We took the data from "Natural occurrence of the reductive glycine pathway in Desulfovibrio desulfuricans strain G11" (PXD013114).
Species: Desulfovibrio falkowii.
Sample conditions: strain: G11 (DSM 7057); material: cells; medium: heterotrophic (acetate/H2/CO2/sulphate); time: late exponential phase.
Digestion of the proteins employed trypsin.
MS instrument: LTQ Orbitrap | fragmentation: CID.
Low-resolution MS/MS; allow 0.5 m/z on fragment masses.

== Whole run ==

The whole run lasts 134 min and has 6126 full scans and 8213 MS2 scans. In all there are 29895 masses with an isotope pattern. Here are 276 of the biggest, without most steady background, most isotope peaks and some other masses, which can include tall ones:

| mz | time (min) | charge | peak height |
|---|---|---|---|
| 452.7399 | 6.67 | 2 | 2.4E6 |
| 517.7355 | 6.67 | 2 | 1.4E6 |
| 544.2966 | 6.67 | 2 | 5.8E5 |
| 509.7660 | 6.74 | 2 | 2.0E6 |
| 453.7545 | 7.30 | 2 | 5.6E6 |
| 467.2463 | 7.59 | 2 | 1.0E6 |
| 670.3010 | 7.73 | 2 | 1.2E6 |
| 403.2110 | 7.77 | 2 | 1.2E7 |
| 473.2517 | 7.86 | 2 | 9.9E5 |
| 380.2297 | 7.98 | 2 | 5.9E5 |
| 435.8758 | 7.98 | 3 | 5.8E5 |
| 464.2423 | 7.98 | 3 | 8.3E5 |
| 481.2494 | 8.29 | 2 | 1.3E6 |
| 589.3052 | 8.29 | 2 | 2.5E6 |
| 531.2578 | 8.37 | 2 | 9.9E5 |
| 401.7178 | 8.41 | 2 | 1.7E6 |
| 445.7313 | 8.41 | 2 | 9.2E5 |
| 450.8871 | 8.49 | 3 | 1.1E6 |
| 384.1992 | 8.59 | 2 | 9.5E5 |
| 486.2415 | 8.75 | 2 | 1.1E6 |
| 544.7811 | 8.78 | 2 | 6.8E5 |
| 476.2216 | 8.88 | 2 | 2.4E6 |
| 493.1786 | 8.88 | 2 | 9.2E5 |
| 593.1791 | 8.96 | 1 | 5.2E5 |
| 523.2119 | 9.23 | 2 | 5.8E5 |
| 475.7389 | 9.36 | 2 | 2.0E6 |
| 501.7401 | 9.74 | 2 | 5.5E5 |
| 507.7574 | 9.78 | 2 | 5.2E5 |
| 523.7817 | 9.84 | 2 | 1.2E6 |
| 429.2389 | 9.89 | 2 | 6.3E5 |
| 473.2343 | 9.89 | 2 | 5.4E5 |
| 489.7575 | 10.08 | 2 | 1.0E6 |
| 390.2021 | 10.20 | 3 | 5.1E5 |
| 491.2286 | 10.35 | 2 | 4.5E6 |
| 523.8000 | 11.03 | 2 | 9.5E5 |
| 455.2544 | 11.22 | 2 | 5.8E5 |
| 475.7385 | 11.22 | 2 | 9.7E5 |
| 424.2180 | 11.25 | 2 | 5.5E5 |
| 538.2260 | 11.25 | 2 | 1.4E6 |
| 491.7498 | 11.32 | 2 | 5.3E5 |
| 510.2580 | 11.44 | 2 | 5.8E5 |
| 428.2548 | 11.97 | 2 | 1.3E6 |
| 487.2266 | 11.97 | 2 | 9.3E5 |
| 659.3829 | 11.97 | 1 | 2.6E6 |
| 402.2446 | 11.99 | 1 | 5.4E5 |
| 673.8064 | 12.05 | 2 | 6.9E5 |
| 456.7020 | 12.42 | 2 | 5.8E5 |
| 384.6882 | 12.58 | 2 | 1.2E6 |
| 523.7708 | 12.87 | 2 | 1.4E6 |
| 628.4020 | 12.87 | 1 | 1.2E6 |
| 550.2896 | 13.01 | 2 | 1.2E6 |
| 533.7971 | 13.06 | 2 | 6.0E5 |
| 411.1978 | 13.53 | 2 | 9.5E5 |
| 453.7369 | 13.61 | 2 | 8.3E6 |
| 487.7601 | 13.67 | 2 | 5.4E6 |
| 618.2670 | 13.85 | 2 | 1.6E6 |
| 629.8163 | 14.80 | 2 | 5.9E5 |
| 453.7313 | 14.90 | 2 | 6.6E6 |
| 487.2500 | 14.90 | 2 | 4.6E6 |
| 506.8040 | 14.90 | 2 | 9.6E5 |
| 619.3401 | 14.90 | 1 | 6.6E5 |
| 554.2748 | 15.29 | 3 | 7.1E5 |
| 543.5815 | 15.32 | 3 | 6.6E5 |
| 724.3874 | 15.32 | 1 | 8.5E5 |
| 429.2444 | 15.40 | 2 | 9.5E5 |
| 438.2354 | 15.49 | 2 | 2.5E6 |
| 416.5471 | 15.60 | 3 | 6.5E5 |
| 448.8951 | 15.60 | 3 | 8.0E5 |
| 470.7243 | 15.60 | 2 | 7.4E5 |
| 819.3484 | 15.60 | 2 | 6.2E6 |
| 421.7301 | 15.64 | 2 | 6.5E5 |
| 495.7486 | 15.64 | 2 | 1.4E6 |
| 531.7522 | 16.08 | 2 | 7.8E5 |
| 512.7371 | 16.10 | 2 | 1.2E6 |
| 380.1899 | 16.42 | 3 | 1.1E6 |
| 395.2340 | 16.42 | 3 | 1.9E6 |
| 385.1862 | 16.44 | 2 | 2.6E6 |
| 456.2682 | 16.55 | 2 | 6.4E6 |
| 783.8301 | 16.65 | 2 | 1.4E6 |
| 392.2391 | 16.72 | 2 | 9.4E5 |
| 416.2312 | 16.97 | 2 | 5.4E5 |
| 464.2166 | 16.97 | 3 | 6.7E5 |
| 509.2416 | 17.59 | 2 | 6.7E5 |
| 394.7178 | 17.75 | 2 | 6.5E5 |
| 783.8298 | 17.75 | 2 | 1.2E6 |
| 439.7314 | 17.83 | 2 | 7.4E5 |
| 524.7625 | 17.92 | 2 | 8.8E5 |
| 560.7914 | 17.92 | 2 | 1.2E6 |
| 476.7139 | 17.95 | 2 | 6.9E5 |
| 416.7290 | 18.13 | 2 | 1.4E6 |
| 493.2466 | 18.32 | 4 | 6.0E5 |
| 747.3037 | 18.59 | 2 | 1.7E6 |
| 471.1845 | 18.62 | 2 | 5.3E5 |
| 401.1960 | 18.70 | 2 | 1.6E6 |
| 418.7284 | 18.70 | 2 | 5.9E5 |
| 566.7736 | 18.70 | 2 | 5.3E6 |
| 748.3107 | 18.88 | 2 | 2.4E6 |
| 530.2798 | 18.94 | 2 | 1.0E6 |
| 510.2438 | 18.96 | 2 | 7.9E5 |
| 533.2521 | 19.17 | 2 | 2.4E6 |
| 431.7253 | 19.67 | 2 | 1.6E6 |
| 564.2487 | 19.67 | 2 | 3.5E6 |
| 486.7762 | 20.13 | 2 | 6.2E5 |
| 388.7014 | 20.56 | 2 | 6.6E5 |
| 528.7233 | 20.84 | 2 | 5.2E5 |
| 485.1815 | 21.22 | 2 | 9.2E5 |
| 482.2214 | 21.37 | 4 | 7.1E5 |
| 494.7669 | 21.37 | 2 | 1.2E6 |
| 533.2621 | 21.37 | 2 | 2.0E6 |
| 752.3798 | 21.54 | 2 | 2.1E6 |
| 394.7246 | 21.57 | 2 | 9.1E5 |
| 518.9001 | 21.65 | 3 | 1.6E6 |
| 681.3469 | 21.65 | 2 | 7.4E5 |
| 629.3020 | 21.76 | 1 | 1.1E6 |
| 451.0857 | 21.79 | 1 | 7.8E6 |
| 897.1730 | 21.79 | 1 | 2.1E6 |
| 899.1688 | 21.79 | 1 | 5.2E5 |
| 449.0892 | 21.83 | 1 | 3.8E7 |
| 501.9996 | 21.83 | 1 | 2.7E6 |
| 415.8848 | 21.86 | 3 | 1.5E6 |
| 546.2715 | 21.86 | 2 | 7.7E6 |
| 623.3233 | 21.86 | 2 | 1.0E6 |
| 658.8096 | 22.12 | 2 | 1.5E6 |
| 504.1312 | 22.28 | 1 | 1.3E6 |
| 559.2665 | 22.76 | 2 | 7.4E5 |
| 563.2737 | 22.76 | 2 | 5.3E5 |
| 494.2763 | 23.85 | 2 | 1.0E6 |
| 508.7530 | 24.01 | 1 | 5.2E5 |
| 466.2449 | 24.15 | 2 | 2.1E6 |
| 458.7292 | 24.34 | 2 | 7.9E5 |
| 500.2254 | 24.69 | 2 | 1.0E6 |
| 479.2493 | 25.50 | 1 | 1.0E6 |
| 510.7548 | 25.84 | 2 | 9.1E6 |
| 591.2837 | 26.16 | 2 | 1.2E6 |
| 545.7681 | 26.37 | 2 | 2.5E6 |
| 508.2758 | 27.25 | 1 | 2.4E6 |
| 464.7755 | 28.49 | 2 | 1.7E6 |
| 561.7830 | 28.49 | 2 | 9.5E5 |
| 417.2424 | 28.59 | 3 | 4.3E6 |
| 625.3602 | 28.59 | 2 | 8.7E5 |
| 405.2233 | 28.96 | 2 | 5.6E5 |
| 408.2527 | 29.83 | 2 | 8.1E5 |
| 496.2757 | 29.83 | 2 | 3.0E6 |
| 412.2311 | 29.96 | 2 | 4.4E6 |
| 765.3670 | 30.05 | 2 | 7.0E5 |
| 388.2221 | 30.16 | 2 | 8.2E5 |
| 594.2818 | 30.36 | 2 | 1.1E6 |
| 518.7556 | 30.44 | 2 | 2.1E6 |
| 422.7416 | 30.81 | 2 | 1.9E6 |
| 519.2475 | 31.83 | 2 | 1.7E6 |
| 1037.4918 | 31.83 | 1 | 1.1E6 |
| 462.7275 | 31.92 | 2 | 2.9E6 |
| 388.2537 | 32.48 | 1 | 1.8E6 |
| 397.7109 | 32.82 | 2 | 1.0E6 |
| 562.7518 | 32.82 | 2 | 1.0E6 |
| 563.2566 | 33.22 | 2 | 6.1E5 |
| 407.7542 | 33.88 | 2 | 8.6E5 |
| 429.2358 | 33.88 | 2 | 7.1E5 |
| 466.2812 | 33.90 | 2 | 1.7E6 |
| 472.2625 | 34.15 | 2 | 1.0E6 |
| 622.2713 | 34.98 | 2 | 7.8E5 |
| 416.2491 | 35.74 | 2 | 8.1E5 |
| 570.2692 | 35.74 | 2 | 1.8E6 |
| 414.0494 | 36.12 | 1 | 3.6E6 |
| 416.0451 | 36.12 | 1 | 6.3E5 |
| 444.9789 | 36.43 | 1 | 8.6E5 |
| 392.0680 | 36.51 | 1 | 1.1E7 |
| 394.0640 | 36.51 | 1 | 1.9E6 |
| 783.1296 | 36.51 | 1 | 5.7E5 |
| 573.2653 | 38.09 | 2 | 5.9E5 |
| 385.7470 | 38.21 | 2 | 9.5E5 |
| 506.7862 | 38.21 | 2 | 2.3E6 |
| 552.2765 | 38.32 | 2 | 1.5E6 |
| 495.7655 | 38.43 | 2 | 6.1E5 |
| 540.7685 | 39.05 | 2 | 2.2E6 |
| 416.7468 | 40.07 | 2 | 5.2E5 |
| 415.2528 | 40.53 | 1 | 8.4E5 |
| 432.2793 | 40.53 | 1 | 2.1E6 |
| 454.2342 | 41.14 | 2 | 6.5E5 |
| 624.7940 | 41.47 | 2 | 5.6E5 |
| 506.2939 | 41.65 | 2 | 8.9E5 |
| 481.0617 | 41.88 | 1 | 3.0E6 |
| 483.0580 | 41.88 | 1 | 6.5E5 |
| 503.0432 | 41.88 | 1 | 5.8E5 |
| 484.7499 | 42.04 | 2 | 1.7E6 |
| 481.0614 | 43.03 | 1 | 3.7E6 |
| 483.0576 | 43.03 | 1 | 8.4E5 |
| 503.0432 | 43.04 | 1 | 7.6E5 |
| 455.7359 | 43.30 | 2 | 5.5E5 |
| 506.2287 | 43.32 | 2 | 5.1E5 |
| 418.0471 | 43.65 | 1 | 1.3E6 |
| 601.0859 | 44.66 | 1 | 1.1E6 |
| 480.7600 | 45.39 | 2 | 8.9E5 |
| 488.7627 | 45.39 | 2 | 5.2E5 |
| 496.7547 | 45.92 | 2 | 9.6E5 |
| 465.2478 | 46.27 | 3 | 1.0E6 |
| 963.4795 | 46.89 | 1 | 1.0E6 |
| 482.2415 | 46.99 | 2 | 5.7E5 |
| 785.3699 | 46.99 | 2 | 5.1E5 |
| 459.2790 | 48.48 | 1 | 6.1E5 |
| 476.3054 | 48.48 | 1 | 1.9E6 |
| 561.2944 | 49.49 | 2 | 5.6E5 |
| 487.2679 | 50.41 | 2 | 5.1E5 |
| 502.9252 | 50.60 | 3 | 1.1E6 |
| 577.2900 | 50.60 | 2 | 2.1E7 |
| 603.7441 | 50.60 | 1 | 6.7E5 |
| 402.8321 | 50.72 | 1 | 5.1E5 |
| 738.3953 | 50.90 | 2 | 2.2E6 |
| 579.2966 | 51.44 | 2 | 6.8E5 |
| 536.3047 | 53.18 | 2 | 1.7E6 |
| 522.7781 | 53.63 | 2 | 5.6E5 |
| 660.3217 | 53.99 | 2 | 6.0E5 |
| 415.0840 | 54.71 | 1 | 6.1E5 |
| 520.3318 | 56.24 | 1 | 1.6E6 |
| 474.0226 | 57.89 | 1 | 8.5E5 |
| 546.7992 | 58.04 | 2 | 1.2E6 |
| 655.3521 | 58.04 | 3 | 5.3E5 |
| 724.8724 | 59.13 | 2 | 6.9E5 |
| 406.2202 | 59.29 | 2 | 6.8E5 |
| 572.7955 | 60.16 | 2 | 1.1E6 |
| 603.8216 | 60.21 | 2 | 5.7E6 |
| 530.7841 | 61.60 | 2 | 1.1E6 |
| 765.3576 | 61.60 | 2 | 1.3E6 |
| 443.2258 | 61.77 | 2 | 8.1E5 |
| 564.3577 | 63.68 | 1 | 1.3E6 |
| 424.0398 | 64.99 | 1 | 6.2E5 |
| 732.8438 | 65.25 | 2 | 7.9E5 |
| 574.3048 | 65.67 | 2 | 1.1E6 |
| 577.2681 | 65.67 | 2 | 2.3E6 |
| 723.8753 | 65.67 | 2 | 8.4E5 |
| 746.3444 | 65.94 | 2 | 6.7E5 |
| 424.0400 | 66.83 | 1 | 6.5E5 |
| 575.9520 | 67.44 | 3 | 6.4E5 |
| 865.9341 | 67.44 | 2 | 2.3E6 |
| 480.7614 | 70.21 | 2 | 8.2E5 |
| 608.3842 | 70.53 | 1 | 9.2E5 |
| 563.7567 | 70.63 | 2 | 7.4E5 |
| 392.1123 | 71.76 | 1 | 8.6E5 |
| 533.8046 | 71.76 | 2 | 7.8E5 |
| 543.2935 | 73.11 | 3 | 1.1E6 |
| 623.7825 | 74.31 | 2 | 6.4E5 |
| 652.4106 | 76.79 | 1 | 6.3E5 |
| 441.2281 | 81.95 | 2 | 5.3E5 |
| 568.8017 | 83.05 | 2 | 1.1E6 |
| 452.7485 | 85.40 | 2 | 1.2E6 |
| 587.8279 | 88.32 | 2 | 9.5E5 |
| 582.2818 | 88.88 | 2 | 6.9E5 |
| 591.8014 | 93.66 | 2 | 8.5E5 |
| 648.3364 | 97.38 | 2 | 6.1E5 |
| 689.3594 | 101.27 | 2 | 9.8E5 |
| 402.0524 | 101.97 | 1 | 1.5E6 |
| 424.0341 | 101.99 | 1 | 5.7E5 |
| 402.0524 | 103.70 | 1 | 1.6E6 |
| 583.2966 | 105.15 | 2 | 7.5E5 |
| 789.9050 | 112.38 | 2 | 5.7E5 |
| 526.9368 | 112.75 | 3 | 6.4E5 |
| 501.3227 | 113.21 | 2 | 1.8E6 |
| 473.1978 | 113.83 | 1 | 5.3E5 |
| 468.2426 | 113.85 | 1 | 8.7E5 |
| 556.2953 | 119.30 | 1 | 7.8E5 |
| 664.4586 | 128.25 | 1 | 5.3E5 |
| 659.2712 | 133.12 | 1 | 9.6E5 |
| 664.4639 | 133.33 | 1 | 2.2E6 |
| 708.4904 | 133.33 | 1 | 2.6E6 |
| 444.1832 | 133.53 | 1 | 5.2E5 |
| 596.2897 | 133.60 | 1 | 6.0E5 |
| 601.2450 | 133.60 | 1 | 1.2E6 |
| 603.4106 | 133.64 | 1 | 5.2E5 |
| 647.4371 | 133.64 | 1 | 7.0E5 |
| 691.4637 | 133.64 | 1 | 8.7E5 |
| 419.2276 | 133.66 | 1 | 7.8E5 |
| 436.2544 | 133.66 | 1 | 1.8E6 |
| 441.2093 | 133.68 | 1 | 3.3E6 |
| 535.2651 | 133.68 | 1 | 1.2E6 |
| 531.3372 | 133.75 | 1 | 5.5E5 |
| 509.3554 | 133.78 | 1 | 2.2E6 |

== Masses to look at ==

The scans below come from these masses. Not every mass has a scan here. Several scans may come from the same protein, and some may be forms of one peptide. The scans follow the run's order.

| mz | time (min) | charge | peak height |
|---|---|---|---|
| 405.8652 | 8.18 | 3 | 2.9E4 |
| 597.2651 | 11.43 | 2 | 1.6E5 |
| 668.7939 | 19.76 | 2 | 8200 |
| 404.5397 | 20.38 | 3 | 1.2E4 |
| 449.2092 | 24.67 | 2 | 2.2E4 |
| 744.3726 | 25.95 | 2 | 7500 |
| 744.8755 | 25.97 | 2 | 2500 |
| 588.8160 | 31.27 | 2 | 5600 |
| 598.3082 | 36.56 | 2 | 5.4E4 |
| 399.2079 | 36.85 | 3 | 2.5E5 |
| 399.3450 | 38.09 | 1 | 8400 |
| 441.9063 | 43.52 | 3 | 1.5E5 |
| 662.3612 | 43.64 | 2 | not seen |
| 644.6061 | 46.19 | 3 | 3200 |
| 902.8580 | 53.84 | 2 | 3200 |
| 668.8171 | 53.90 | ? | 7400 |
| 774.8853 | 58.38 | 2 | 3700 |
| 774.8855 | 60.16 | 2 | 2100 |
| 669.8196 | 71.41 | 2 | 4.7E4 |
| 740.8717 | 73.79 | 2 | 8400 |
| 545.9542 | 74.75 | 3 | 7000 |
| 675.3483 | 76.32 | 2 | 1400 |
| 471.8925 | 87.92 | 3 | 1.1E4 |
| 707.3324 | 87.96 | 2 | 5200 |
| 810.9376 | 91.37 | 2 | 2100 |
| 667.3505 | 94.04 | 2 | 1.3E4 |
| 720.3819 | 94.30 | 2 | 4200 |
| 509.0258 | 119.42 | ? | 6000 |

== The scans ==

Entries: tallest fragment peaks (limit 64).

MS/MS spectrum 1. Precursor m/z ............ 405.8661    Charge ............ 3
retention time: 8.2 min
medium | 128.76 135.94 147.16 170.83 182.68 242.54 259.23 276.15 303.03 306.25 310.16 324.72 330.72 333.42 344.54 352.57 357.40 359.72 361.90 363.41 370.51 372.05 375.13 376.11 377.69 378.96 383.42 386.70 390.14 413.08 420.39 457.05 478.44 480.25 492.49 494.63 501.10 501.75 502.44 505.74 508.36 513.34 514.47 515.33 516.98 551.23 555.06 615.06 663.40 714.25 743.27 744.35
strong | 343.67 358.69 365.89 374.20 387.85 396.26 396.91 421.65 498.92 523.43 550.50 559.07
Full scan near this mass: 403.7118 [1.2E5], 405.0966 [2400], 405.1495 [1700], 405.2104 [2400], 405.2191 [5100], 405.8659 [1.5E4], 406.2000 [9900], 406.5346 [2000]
Annotation:
mz,ion
135.94,Imm-Y
276.15,b6(2+)
303.03,y2
333.42,y5(2+)
374.20,y3
375.13,y3 M+1
421.65,b8(2+)
494.63,y8(2+)
502.44,y4
523.43,y9(2+)
551.23,b6
559.07,y10(2+)
714.25,b7
Best candidate: VAGHADYQAQR (prob. 99%)
Protein: Nickel ABC transporter substrate-binding protein (nikA, A0ABQ0E7Y4)

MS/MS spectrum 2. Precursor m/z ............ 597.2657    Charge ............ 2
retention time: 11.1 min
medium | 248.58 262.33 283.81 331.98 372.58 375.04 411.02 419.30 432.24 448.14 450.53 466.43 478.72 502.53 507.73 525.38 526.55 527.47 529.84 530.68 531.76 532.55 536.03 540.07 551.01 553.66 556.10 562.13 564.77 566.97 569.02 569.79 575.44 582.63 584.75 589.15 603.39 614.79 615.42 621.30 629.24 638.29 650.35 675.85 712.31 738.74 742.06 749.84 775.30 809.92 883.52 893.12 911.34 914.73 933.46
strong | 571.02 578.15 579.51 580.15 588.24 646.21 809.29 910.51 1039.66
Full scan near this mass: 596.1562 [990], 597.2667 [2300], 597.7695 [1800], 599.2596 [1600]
Annotation:
mz,ion
569.02,y9(2+)
588.24,precursor-H2O(2+)
629.24,y5-NH3
646.21,y5
809.29,y6
910.51,y7
911.34,y7 M+1
1039.66,y8
Best candidate: GPETYNNC[+71.0371]PK (prob. 99%)
Protein: cytochrome-c3 hydrogenase (Defa_13750, A0ABQ0E898)

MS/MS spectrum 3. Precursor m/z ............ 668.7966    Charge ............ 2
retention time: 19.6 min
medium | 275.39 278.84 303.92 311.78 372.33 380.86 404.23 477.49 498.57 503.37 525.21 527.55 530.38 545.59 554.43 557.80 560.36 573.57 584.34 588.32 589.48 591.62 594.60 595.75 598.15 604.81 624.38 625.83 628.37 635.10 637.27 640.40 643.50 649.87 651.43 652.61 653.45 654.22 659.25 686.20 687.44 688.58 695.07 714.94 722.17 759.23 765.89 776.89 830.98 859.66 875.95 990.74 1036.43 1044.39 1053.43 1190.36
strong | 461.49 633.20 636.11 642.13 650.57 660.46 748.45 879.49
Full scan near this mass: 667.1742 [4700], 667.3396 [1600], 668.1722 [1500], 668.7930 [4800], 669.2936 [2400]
Annotation:
mz,ion
275.39,y2
404.23,y3
461.49,y4
527.55,y9(2+)
560.36,y5
589.48,b5
640.40,y11(2+)
643.50,y6-H2O
748.45,y7
879.49,y8
1053.43,y9
Best candidate: GPEC[+71.0371]MSTVGEQK (prob. 99%)
Protein: MBL fold metallo-hydrolase (Defa_06710, A0ABQ0E661)

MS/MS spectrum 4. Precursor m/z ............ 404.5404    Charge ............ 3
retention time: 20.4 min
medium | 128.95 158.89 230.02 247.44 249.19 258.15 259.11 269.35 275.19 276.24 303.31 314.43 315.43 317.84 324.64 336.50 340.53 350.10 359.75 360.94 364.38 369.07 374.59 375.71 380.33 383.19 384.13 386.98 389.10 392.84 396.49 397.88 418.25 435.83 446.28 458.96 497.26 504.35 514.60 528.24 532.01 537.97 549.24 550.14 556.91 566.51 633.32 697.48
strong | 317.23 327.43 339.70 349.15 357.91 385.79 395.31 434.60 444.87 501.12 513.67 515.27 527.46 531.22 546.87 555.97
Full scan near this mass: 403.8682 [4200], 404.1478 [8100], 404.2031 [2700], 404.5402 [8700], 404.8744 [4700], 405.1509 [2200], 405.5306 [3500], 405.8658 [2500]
Annotation:
mz,ion
249.19,y5-H2O(2+)
258.15,y5(2+)
317.23,y3
349.15,b6(2+)
380.33,y7(2+)
397.88,b7(2+)
418.25,y4
444.87,y8(2+)
513.67,y9(2+)
515.27,y5
Best candidate: SVHEPM[+15.9949]PTGLK (prob. 98%)
Protein: ATP synthase subunit alpha (atpA, A0ABQ0ECV4)

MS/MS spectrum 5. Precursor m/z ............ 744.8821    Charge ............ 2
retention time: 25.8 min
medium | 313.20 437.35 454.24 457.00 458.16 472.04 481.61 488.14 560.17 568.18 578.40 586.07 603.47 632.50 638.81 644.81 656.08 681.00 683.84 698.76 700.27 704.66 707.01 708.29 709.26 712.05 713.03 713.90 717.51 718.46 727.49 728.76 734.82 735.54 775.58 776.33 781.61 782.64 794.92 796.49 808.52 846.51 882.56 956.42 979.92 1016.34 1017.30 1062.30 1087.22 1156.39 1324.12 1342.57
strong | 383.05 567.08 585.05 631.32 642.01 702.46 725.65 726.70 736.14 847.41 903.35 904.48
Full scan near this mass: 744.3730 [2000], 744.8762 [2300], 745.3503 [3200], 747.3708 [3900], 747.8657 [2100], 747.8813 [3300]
Annotation:
mz,ion
383.05,b5-H2O
472.04,b6
567.08,b7-H2O
585.05,b7
713.03,b9
735.54,precursor-H2O(2+)
736.14,precursor-NH3(2+)
903.35,y9
904.48,y9 M+1
1016.34,y10
Best candidate: ASNGAALGADGTNQIK with an M+1 precursor (prob. 80%); alternatively other (prob. 20%)
Protein: Outer membrane homotrimeric porin (Defa_19770, A0ABQ0E9V3), if the peptide is right

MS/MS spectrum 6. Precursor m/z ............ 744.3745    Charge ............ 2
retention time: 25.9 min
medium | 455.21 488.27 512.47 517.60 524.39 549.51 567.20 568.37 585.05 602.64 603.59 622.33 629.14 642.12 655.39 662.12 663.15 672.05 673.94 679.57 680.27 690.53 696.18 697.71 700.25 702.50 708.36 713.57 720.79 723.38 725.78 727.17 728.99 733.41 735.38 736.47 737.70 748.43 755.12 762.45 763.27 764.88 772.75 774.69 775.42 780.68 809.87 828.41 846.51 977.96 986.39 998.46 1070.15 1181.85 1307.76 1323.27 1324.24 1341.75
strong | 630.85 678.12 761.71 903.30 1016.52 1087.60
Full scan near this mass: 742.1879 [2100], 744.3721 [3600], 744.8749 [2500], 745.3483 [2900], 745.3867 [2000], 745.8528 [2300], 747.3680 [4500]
Annotation:
mz,ion
455.21,b6-NH3
567.20,b7-H2O
568.37,b7-NH3
735.38,precursor-H2O(2+)
775.42,y7
828.41,b10
846.51,y8
903.30,y9
986.39,b12
998.46,y10-H2O
1016.52,y10
1087.60,y11
1341.75,b15
Best candidate: ASNGAALGADGTNQIK (prob. 99%)
Protein: Outer membrane homotrimeric porin (Defa_19770, A0ABQ0E9V3)

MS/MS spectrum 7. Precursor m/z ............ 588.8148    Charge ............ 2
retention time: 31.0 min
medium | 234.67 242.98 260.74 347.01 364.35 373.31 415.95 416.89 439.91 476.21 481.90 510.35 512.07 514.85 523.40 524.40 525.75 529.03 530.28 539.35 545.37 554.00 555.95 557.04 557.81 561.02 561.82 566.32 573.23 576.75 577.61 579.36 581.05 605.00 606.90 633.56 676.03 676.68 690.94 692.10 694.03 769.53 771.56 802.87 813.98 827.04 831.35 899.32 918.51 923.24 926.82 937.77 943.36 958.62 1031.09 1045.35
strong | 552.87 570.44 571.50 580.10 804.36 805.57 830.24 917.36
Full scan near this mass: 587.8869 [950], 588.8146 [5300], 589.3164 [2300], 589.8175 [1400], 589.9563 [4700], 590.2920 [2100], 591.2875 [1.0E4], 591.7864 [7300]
Annotation:
mz,ion
242.98,b2-NH3
347.01,y3
476.21,y4
523.40,y9(2+)
580.10,precursor-H2O(2+)
605.00,y5
676.03,y6
804.36,y7
830.24,b7
831.35,b7 M+1
899.32,y8-H2O
917.36,y8
918.51,y8 M+1
943.36,b8
1045.35,y9
Best candidate: MQIKAEEISK (prob. 99%)
Protein: ATP synthase subunit alpha (atpA, A0ABQ0ECV4)

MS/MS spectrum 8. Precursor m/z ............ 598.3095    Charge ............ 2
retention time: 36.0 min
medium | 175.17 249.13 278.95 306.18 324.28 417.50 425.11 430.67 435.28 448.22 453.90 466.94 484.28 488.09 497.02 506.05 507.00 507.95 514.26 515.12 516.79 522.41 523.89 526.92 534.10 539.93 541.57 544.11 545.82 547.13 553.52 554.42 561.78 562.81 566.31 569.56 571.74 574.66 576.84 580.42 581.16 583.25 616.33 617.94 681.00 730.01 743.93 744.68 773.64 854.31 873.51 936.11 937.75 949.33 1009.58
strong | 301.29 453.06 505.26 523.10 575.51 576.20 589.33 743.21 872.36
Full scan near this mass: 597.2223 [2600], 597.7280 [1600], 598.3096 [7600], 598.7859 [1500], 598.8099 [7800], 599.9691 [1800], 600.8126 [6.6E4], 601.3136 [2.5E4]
Annotation:
mz,ion
306.18,b3-H2O
425.11,a4
435.28,b4-H2O
453.06,b4
453.90,b4 M+1
505.26,y9(2+)
589.33,precursor-H2O(2+)
743.21,y7
854.31,y8-H2O
872.36,y8
873.51,y8 M+1
1009.58,y9
Best candidate: SVHEPMPTGLK (prob. 99%)
Protein: ATP synthase subunit alpha (atpA, A0ABQ0ECV4)

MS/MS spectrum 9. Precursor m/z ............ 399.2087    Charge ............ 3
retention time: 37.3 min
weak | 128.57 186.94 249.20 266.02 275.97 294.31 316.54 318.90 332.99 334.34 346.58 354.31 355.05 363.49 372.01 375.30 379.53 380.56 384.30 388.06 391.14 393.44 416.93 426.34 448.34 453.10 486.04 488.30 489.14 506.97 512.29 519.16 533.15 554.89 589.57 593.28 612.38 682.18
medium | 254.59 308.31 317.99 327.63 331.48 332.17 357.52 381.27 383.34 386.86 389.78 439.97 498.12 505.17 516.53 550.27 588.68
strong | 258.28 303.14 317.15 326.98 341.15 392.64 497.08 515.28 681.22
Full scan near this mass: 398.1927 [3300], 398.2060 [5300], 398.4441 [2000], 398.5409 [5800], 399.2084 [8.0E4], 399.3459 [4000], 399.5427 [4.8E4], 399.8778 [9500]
Compared with scan 4, the neutral mass is about 16.00 Da lighter. Recurring here: scan 4's y3, y5 and y5(2+). Shifted by that mass, divided by the ion's charge: scan 4's b6(2+) to 341.15.
Annotation:
mz,ion
258.28,y5(2+)
317.15,y3
332.17,b6-H2O(2+)
341.15,b6(2+)
453.10,b4
515.28,y5
550.27,b5
681.22,b6
682.18,b6 M+1
Best candidate: SVHEPMPTGLK (prob. 99%)
Protein: ATP synthase subunit alpha (atpA, A0ABQ0ECV4)

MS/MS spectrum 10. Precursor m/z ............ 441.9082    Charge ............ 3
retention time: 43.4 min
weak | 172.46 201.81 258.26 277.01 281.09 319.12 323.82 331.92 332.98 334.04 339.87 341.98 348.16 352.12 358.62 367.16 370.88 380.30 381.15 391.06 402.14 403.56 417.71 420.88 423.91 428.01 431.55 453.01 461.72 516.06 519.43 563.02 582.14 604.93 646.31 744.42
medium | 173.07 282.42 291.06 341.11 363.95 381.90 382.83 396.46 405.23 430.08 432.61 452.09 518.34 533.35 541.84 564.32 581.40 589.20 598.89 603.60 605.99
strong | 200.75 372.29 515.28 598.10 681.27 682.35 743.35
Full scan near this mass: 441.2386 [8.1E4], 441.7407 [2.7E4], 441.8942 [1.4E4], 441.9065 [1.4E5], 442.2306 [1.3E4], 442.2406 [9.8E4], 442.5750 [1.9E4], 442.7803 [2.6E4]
Against scan 9, this peptide measures about 128.10 Da heavier. Shared peaks include scan 9's y5. Shifted by that mass, divided by the ion's charge: that scan's b4 to 581.40 (b5 here), b6(2+) to 405.23 (b7(2+) here).
Annotation:
mz,ion
291.06,b5(2+)
372.29,y7(2+)
396.46,b7-H2O(2+)
405.23,b7(2+)
452.09,b4
515.28,y5
564.32,b5-NH3
581.40,b5
598.10,y11(2+)
646.31,y6
743.35,y7
744.42,y7 M+1
Best candidate: KSVHEPMPTGLK (prob. 99%)
Protein: ATP synthase subunit alpha (atpA, A0ABQ0ECV4)

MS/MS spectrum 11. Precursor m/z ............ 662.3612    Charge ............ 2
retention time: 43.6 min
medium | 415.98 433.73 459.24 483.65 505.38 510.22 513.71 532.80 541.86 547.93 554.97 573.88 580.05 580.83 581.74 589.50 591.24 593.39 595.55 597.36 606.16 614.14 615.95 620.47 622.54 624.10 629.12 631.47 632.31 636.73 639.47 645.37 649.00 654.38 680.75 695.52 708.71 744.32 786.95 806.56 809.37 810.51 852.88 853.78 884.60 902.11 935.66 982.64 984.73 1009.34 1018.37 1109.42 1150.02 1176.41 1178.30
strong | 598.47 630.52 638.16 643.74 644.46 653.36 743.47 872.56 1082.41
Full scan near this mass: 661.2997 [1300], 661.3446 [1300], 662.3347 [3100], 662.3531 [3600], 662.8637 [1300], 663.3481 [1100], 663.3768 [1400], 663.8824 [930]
Compared with scan 8, the neutral mass is about 128.10 Da heavier. Shared peaks include that scan's y7, y8 and y9(2+).
Annotation:
mz,ion
505.38,y9(2+)
554.97,y10(2+)
589.50,b11(2+) or y11-H2O(2+)
598.47,y11(2+)
653.36,precursor-H2O(2+)
743.47,y7
744.32,y7 M+1
809.37,b7
872.56,y8
Best candidate: KSVHEPMPTGLK (prob. 99%)
Protein: ATP synthase subunit alpha (atpA, A0ABQ0ECV4)

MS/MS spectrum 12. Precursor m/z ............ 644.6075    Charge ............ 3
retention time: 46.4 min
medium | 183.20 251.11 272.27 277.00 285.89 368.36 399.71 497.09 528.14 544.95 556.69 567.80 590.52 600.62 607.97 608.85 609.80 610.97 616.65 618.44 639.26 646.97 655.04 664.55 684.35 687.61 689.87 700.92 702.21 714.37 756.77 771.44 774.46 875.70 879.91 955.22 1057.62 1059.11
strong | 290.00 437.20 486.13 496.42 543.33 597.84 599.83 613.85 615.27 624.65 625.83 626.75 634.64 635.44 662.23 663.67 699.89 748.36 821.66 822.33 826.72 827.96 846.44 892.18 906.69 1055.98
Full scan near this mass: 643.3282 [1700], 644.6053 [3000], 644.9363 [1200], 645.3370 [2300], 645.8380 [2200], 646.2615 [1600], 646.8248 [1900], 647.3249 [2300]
Annotation:
mz,ion
290.00,b2
437.20,b3
486.13,y8(2+)
663.67,b12(2+)
699.89,y13(2+)
748.36,y14(2+)
821.66,y15(2+)
Best candidate: C[+71.0371]DFPGGSPEDSYESSRK (prob. 50%); alternatively other (prob. 50%)
Protein: MBL fold metallo-hydrolase (Defa_06710, A0ABQ0E661), if the peptide is right

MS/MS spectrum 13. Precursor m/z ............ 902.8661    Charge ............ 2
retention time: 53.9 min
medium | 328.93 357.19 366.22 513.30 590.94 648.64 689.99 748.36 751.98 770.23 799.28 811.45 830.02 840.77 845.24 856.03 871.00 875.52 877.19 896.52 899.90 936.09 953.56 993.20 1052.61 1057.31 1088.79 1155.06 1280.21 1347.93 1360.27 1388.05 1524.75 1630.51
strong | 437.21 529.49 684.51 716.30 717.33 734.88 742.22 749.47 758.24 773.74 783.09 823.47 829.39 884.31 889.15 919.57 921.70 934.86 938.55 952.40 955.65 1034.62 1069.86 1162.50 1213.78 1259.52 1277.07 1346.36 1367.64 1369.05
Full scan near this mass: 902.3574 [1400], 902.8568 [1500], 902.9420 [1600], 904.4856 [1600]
Annotation:
mz,ion
437.21,b3
684.51,y13(2+)
758.24,y14(2+)
1213.78,y11
1367.64,y13
1524.75,b14-H2O
Best candidate: C[+71.0371]DFPGGSPEDSYESSR with an M+1 precursor (prob. 35%); alternatively other (prob. 65%)
Protein: MBL fold metallo-hydrolase (Defa_06710, A0ABQ0E661), if the peptide is right

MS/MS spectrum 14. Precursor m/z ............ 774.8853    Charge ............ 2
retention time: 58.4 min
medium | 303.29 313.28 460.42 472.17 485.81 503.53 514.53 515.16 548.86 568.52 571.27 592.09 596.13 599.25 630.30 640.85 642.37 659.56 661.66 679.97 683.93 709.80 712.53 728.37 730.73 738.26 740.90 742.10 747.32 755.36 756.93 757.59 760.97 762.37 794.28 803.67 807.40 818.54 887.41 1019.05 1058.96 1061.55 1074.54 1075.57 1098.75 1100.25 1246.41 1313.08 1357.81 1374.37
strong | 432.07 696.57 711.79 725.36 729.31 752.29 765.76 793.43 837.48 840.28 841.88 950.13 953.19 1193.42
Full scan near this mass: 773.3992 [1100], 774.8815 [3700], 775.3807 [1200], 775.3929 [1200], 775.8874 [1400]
Annotation:
mz,ion
303.29,y2
432.07,y3
571.27,a5
599.25,b5
661.66,y10(2+)
765.76,precursor-H2O(2+)
837.48,y6
840.28,b7
950.13,y7
1193.42,y9
1246.41,b10
1374.37,b11
Best candidate: IIEDQIQNYEQR (prob. 99%)
Protein: ATP synthase subunit alpha (atpA, A0ABQ0ECV4)

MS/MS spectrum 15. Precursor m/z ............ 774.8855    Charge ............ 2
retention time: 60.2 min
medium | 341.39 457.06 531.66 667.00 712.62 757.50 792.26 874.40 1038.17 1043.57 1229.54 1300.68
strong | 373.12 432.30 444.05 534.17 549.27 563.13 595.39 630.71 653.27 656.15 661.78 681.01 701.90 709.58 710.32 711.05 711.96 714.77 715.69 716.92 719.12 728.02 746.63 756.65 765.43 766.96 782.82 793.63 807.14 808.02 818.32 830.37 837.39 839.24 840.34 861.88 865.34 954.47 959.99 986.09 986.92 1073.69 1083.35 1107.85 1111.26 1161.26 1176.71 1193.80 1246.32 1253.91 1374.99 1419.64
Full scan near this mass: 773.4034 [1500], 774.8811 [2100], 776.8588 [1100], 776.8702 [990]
The same precursor as scan 14, but 2 min later. Shared peaks include scan 14's y3, y6, y9 and y10(2+).
Annotation:
mz,ion
432.30,y3
595.39,y4
661.78,y10(2+)
709.58,y5 or y11-H2O(2+)
712.62,b6
837.39,y6
954.47,b8
1193.80,y9
1229.54,b10-NH3
Best candidate: IIEDQIQNYEQR (prob. 99%)
Protein: ATP synthase subunit alpha (atpA, A0ABQ0ECV4)

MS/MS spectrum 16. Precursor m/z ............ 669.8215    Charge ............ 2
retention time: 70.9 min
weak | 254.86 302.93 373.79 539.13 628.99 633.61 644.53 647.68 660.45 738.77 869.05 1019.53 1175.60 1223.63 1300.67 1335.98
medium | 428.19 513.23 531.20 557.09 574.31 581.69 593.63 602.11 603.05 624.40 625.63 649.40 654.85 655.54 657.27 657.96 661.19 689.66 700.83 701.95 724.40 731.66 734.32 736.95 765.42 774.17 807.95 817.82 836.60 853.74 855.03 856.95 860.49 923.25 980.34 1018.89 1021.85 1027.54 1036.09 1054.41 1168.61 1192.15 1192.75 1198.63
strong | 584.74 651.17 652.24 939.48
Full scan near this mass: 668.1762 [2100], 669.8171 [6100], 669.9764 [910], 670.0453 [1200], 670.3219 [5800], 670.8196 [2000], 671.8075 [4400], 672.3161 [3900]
Annotation:
mz,ion
302.93,y3
513.23,y5-H2O
531.20,y5
557.09,b5-NH3
574.31,b5
584.74,y10(2+)
602.11,y6
603.05,y6 M+1
765.42,y7
923.25,b8
939.48,y8
1054.41,y9
1168.61,y10
Best candidate: GINDC[+71.0371]YADLGVK (prob. 99%)
Protein: cytochrome-c3 hydrogenase (Defa_13750, A0ABQ0E898)

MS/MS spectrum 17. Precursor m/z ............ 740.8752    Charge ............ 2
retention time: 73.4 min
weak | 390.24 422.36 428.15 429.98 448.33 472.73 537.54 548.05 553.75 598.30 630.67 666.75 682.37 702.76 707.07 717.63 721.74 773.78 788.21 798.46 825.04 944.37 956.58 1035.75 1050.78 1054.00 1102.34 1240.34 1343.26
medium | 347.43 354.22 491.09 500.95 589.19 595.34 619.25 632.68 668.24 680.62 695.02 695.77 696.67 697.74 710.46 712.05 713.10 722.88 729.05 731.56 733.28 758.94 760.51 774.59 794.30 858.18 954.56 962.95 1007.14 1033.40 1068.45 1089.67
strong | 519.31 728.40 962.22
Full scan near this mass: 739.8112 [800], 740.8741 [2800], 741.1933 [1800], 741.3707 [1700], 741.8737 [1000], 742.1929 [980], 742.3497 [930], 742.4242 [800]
Annotation:
mz,ion
448.33,b5
519.31,b6 or y4-H2O
598.30,b7-H2O
619.25,y12(2+)
731.56,precursor-H2O(2+)
944.37,b11
962.22,y9
1033.40,y10
Best candidate: AGDFGAPTGGIQYVK (prob. 90%)
Protein: MBL fold metallo-hydrolase (Defa_06710, A0ABQ0E661)

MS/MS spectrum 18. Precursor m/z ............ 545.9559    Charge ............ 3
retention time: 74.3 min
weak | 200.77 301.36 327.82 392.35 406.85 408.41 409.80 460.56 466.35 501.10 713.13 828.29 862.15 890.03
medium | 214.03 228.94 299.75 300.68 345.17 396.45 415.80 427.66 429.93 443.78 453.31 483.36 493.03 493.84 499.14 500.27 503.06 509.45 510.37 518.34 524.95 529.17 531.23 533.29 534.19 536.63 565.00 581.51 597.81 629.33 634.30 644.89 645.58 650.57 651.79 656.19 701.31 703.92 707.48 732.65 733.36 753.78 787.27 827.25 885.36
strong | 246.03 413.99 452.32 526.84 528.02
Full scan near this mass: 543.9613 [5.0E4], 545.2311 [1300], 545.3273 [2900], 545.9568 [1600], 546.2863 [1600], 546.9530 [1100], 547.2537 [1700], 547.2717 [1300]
Annotation:
mz,ion
415.80,b8(2+)
452.32,y9(2+)
629.33,b13(2+)
634.30,b6
707.48,y7
733.36,b7
Best candidate: TGKIFSVPVGDGVM[+15.9949]GR (prob. 65%); alternatively other (prob. 35%)
Protein: ATP synthase subunit alpha (atpA, A0ABQ0ECV4), if the peptide is right

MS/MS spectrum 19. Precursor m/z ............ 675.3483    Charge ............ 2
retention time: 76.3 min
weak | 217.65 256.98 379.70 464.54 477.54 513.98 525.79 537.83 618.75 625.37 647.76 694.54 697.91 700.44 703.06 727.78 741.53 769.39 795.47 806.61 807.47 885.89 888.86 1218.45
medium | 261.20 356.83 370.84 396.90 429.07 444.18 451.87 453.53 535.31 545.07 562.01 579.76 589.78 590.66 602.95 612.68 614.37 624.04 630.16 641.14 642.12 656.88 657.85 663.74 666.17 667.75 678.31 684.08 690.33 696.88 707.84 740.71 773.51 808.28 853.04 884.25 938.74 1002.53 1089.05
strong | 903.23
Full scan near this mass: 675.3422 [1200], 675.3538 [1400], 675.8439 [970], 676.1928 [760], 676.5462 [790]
Annotation:
mz,ion
261.20,b2
429.07,b4-H2O
535.31,y5
545.07,y11(2+)
618.75,y12(2+)
625.37,b6-H2O
666.17,precursor-H2O(2+)
700.44,b7
903.23,y9
1002.53,y10
1218.45,y12-H2O
Best candidate: IFSVPVGDGVM[+15.9949]GR (prob. 99%)
Protein: ATP synthase subunit alpha (atpA, A0ABQ0ECV4)

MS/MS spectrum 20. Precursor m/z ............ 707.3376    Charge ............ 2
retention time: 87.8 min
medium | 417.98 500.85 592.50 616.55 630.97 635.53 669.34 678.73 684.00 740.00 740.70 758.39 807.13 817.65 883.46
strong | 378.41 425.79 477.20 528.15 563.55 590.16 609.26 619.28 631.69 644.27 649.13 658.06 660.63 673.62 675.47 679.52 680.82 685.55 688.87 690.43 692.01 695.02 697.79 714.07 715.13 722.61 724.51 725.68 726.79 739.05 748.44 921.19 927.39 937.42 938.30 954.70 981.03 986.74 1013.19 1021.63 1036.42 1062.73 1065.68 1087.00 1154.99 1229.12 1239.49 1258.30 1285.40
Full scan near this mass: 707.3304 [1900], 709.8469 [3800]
Annotation:
mz,ion
378.41,y6(2+) or y3
477.20,y4
528.15,b4-H2O
937.42,b7
938.30,b7 M+1
1036.42,b8
1285.40,y10
Best candidate: KGWC[+71.0371]LYDVGC[+71.0371]K (prob. 90%)
Protein: cytochrome-c3 hydrogenase (Defa_13750, A0ABQ0E898)

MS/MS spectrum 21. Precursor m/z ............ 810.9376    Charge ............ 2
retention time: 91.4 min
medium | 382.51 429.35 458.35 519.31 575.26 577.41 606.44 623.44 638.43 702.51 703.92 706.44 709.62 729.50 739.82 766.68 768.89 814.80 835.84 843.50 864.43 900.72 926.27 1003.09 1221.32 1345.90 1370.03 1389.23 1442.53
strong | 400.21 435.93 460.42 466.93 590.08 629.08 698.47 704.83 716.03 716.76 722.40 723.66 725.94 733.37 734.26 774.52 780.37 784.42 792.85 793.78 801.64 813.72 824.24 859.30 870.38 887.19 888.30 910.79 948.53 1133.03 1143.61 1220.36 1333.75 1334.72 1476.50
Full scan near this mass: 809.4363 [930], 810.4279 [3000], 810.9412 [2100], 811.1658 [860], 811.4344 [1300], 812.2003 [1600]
Annotation:
mz,ion
400.21,b4
519.31,y5 or a5
733.37,b7
734.26,b7 M+1
801.64,precursor-H2O(2+)
887.19,y9
888.30,y9 M+1
1220.36,y12
1221.32,y12 M+1
1333.75,y13
1334.72,y13 M+1
Best candidate: TGKIFSVPVGDGVMGR with an M+1 precursor (prob. 60%); alternatively other (prob. 40%)
Protein: ATP synthase subunit alpha (atpA, A0ABQ0ECV4), if the peptide is right

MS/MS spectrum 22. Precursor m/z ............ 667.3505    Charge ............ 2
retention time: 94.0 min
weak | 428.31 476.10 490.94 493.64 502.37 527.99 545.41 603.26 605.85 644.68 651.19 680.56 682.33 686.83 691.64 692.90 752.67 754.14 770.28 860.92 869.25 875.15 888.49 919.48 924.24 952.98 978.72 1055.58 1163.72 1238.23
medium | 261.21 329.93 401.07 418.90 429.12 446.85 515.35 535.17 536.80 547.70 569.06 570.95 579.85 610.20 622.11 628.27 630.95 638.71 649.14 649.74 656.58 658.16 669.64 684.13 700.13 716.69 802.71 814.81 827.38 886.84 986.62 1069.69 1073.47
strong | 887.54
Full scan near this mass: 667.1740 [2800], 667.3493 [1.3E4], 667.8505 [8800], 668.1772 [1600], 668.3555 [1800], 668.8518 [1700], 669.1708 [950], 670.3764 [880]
Against scan 19, the neutral mass is about 16.00 Da lighter. Recurring here: scan 19's b2. Moved by the same mass: scan 19's y9 to 887.54, y10 to 986.62.
Annotation:
mz,ion
261.21,b2
429.12,b4-H2O
502.37,y5-NH3
658.16,precursor-H2O(2+)
682.33,b7-H2O
887.54,y9
888.49,y9 M+1
986.62,y10
1055.58,y11-H2O
1073.47,y11
Best candidate: IFSVPVGDGVMGR (prob. 90%)
Protein: ATP synthase subunit alpha (atpA, A0ABQ0ECV4)

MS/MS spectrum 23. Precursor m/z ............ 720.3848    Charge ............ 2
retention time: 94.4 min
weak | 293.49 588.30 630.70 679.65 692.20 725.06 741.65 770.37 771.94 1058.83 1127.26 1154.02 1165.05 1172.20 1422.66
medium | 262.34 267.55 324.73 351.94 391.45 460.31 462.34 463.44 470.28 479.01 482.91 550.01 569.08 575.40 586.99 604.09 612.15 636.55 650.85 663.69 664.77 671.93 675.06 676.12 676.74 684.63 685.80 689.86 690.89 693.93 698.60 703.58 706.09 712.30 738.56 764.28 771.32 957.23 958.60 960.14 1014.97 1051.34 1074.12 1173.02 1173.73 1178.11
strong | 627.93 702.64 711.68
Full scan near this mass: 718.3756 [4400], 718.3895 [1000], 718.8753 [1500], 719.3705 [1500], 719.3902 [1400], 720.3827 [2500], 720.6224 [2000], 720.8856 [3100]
Annotation:
mz,ion
262.34,y2
391.45,y3
462.34,y4
575.40,y5
586.99,y11(2+)
636.55,y12(2+)
676.12,y13-H2O(2+)
711.68,precursor-H2O(2+)
712.30,precursor-NH3(2+)
738.56,a8
Best candidate: APVGTGPWVLAESR (prob. 99%)
Protein: Nickel ABC transporter substrate-binding protein (nikA, A0ABQ0E7Y4)

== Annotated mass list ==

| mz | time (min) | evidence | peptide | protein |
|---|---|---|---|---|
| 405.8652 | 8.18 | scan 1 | VAGHADYQAQR | nikA |
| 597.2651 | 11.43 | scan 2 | GPETYNNC[+71.0371]PK | cytochrome-c3 hydrogenase (A0ABQ0E898) |
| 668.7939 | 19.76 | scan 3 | GPEC[+71.0371]MSTVGEQK | MBL fold metallo-hydrolase (A0ABQ0E661) |
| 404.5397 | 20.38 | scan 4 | SVHEPM[+15.9949]PTGLK | atpA |
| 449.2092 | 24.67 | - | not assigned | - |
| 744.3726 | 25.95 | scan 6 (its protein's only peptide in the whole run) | ASNGAALGADGTNQIK | Outer membrane homotrimeric porin (A0ABQ0E9V3) (rests on one peptide) |
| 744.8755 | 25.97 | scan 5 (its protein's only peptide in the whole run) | ASNGAALGADGTNQIK with an M+1 precursor (uncertain) | Outer membrane homotrimeric porin (A0ABQ0E9V3), if the peptide is right (rests on one peptide) |
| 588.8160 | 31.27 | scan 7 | MQIKAEEISK | atpA |
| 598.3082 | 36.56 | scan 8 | SVHEPMPTGLK | atpA |
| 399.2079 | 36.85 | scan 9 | SVHEPMPTGLK | atpA |
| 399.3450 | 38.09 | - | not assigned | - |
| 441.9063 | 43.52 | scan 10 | KSVHEPMPTGLK | atpA |
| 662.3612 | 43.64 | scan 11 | KSVHEPMPTGLK | atpA |
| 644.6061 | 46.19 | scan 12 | C[+71.0371]DFPGGSPEDSYESSRK (uncertain) | MBL fold metallo-hydrolase (A0ABQ0E661), if the peptide is right |
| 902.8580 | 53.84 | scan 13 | C[+71.0371]DFPGGSPEDSYESSR with an M+1 precursor (only a guess) | MBL fold metallo-hydrolase (A0ABQ0E661), if the peptide is right |
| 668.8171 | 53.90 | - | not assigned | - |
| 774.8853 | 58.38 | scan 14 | IIEDQIQNYEQR | atpA |
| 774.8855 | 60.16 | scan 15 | IIEDQIQNYEQR | atpA |
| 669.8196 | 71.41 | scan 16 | GINDC[+71.0371]YADLGVK | cytochrome-c3 hydrogenase (A0ABQ0E898) |
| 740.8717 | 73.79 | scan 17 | AGDFGAPTGGIQYVK | MBL fold metallo-hydrolase (A0ABQ0E661) |
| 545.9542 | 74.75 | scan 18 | TGKIFSVPVGDGVM[+15.9949]GR (uncertain) | atpA, if the peptide is right |
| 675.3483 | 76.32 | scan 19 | IFSVPVGDGVM[+15.9949]GR | atpA |
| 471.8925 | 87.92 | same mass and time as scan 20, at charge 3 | KGWC[+71.0371]LYDVGC[+71.0371]K | cytochrome-c3 hydrogenase (A0ABQ0E898) |
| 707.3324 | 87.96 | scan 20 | KGWC[+71.0371]LYDVGC[+71.0371]K | cytochrome-c3 hydrogenase (A0ABQ0E898) |
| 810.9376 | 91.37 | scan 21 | TGKIFSVPVGDGVMGR with an M+1 precursor (uncertain) | atpA, if the peptide is right |
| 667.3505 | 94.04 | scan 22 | IFSVPVGDGVMGR | atpA |
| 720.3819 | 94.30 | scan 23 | APVGTGPWVLAESR | nikA |
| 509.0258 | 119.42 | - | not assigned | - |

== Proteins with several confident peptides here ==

- Scans 1 and 23: 2 peptides of Nickel ABC transporter substrate-binding protein (nikA, A0ABQ0E7Y4). These scans cover residues 146-159 and 406-416 of its 494 residues.
- Scans 2, 16 and 20: 3 peptides of cytochrome-c3 hydrogenase (Defa_13750, A0ABQ0E898). These scans cover residues 181-192 and 261-281 of its 315 residues.
- Scans 3 and 17: 2 peptides of MBL fold metallo-hydrolase (Defa_06710, A0ABQ0E661). These scans cover residues 216-227 and 269-283 of its 289 residues. Scans 12 and 13 may belong here too.
- Scans 4, 7, 8, 9, 10, 11, 14, 15, 19 and 22: 5 peptides of ATP synthase subunit alpha (atpA, A0ABQ0ECV4). These scans cover residues 1-22, 94-106 and 140-151 of its 502 residues. Scans 18 and 21 may belong here too.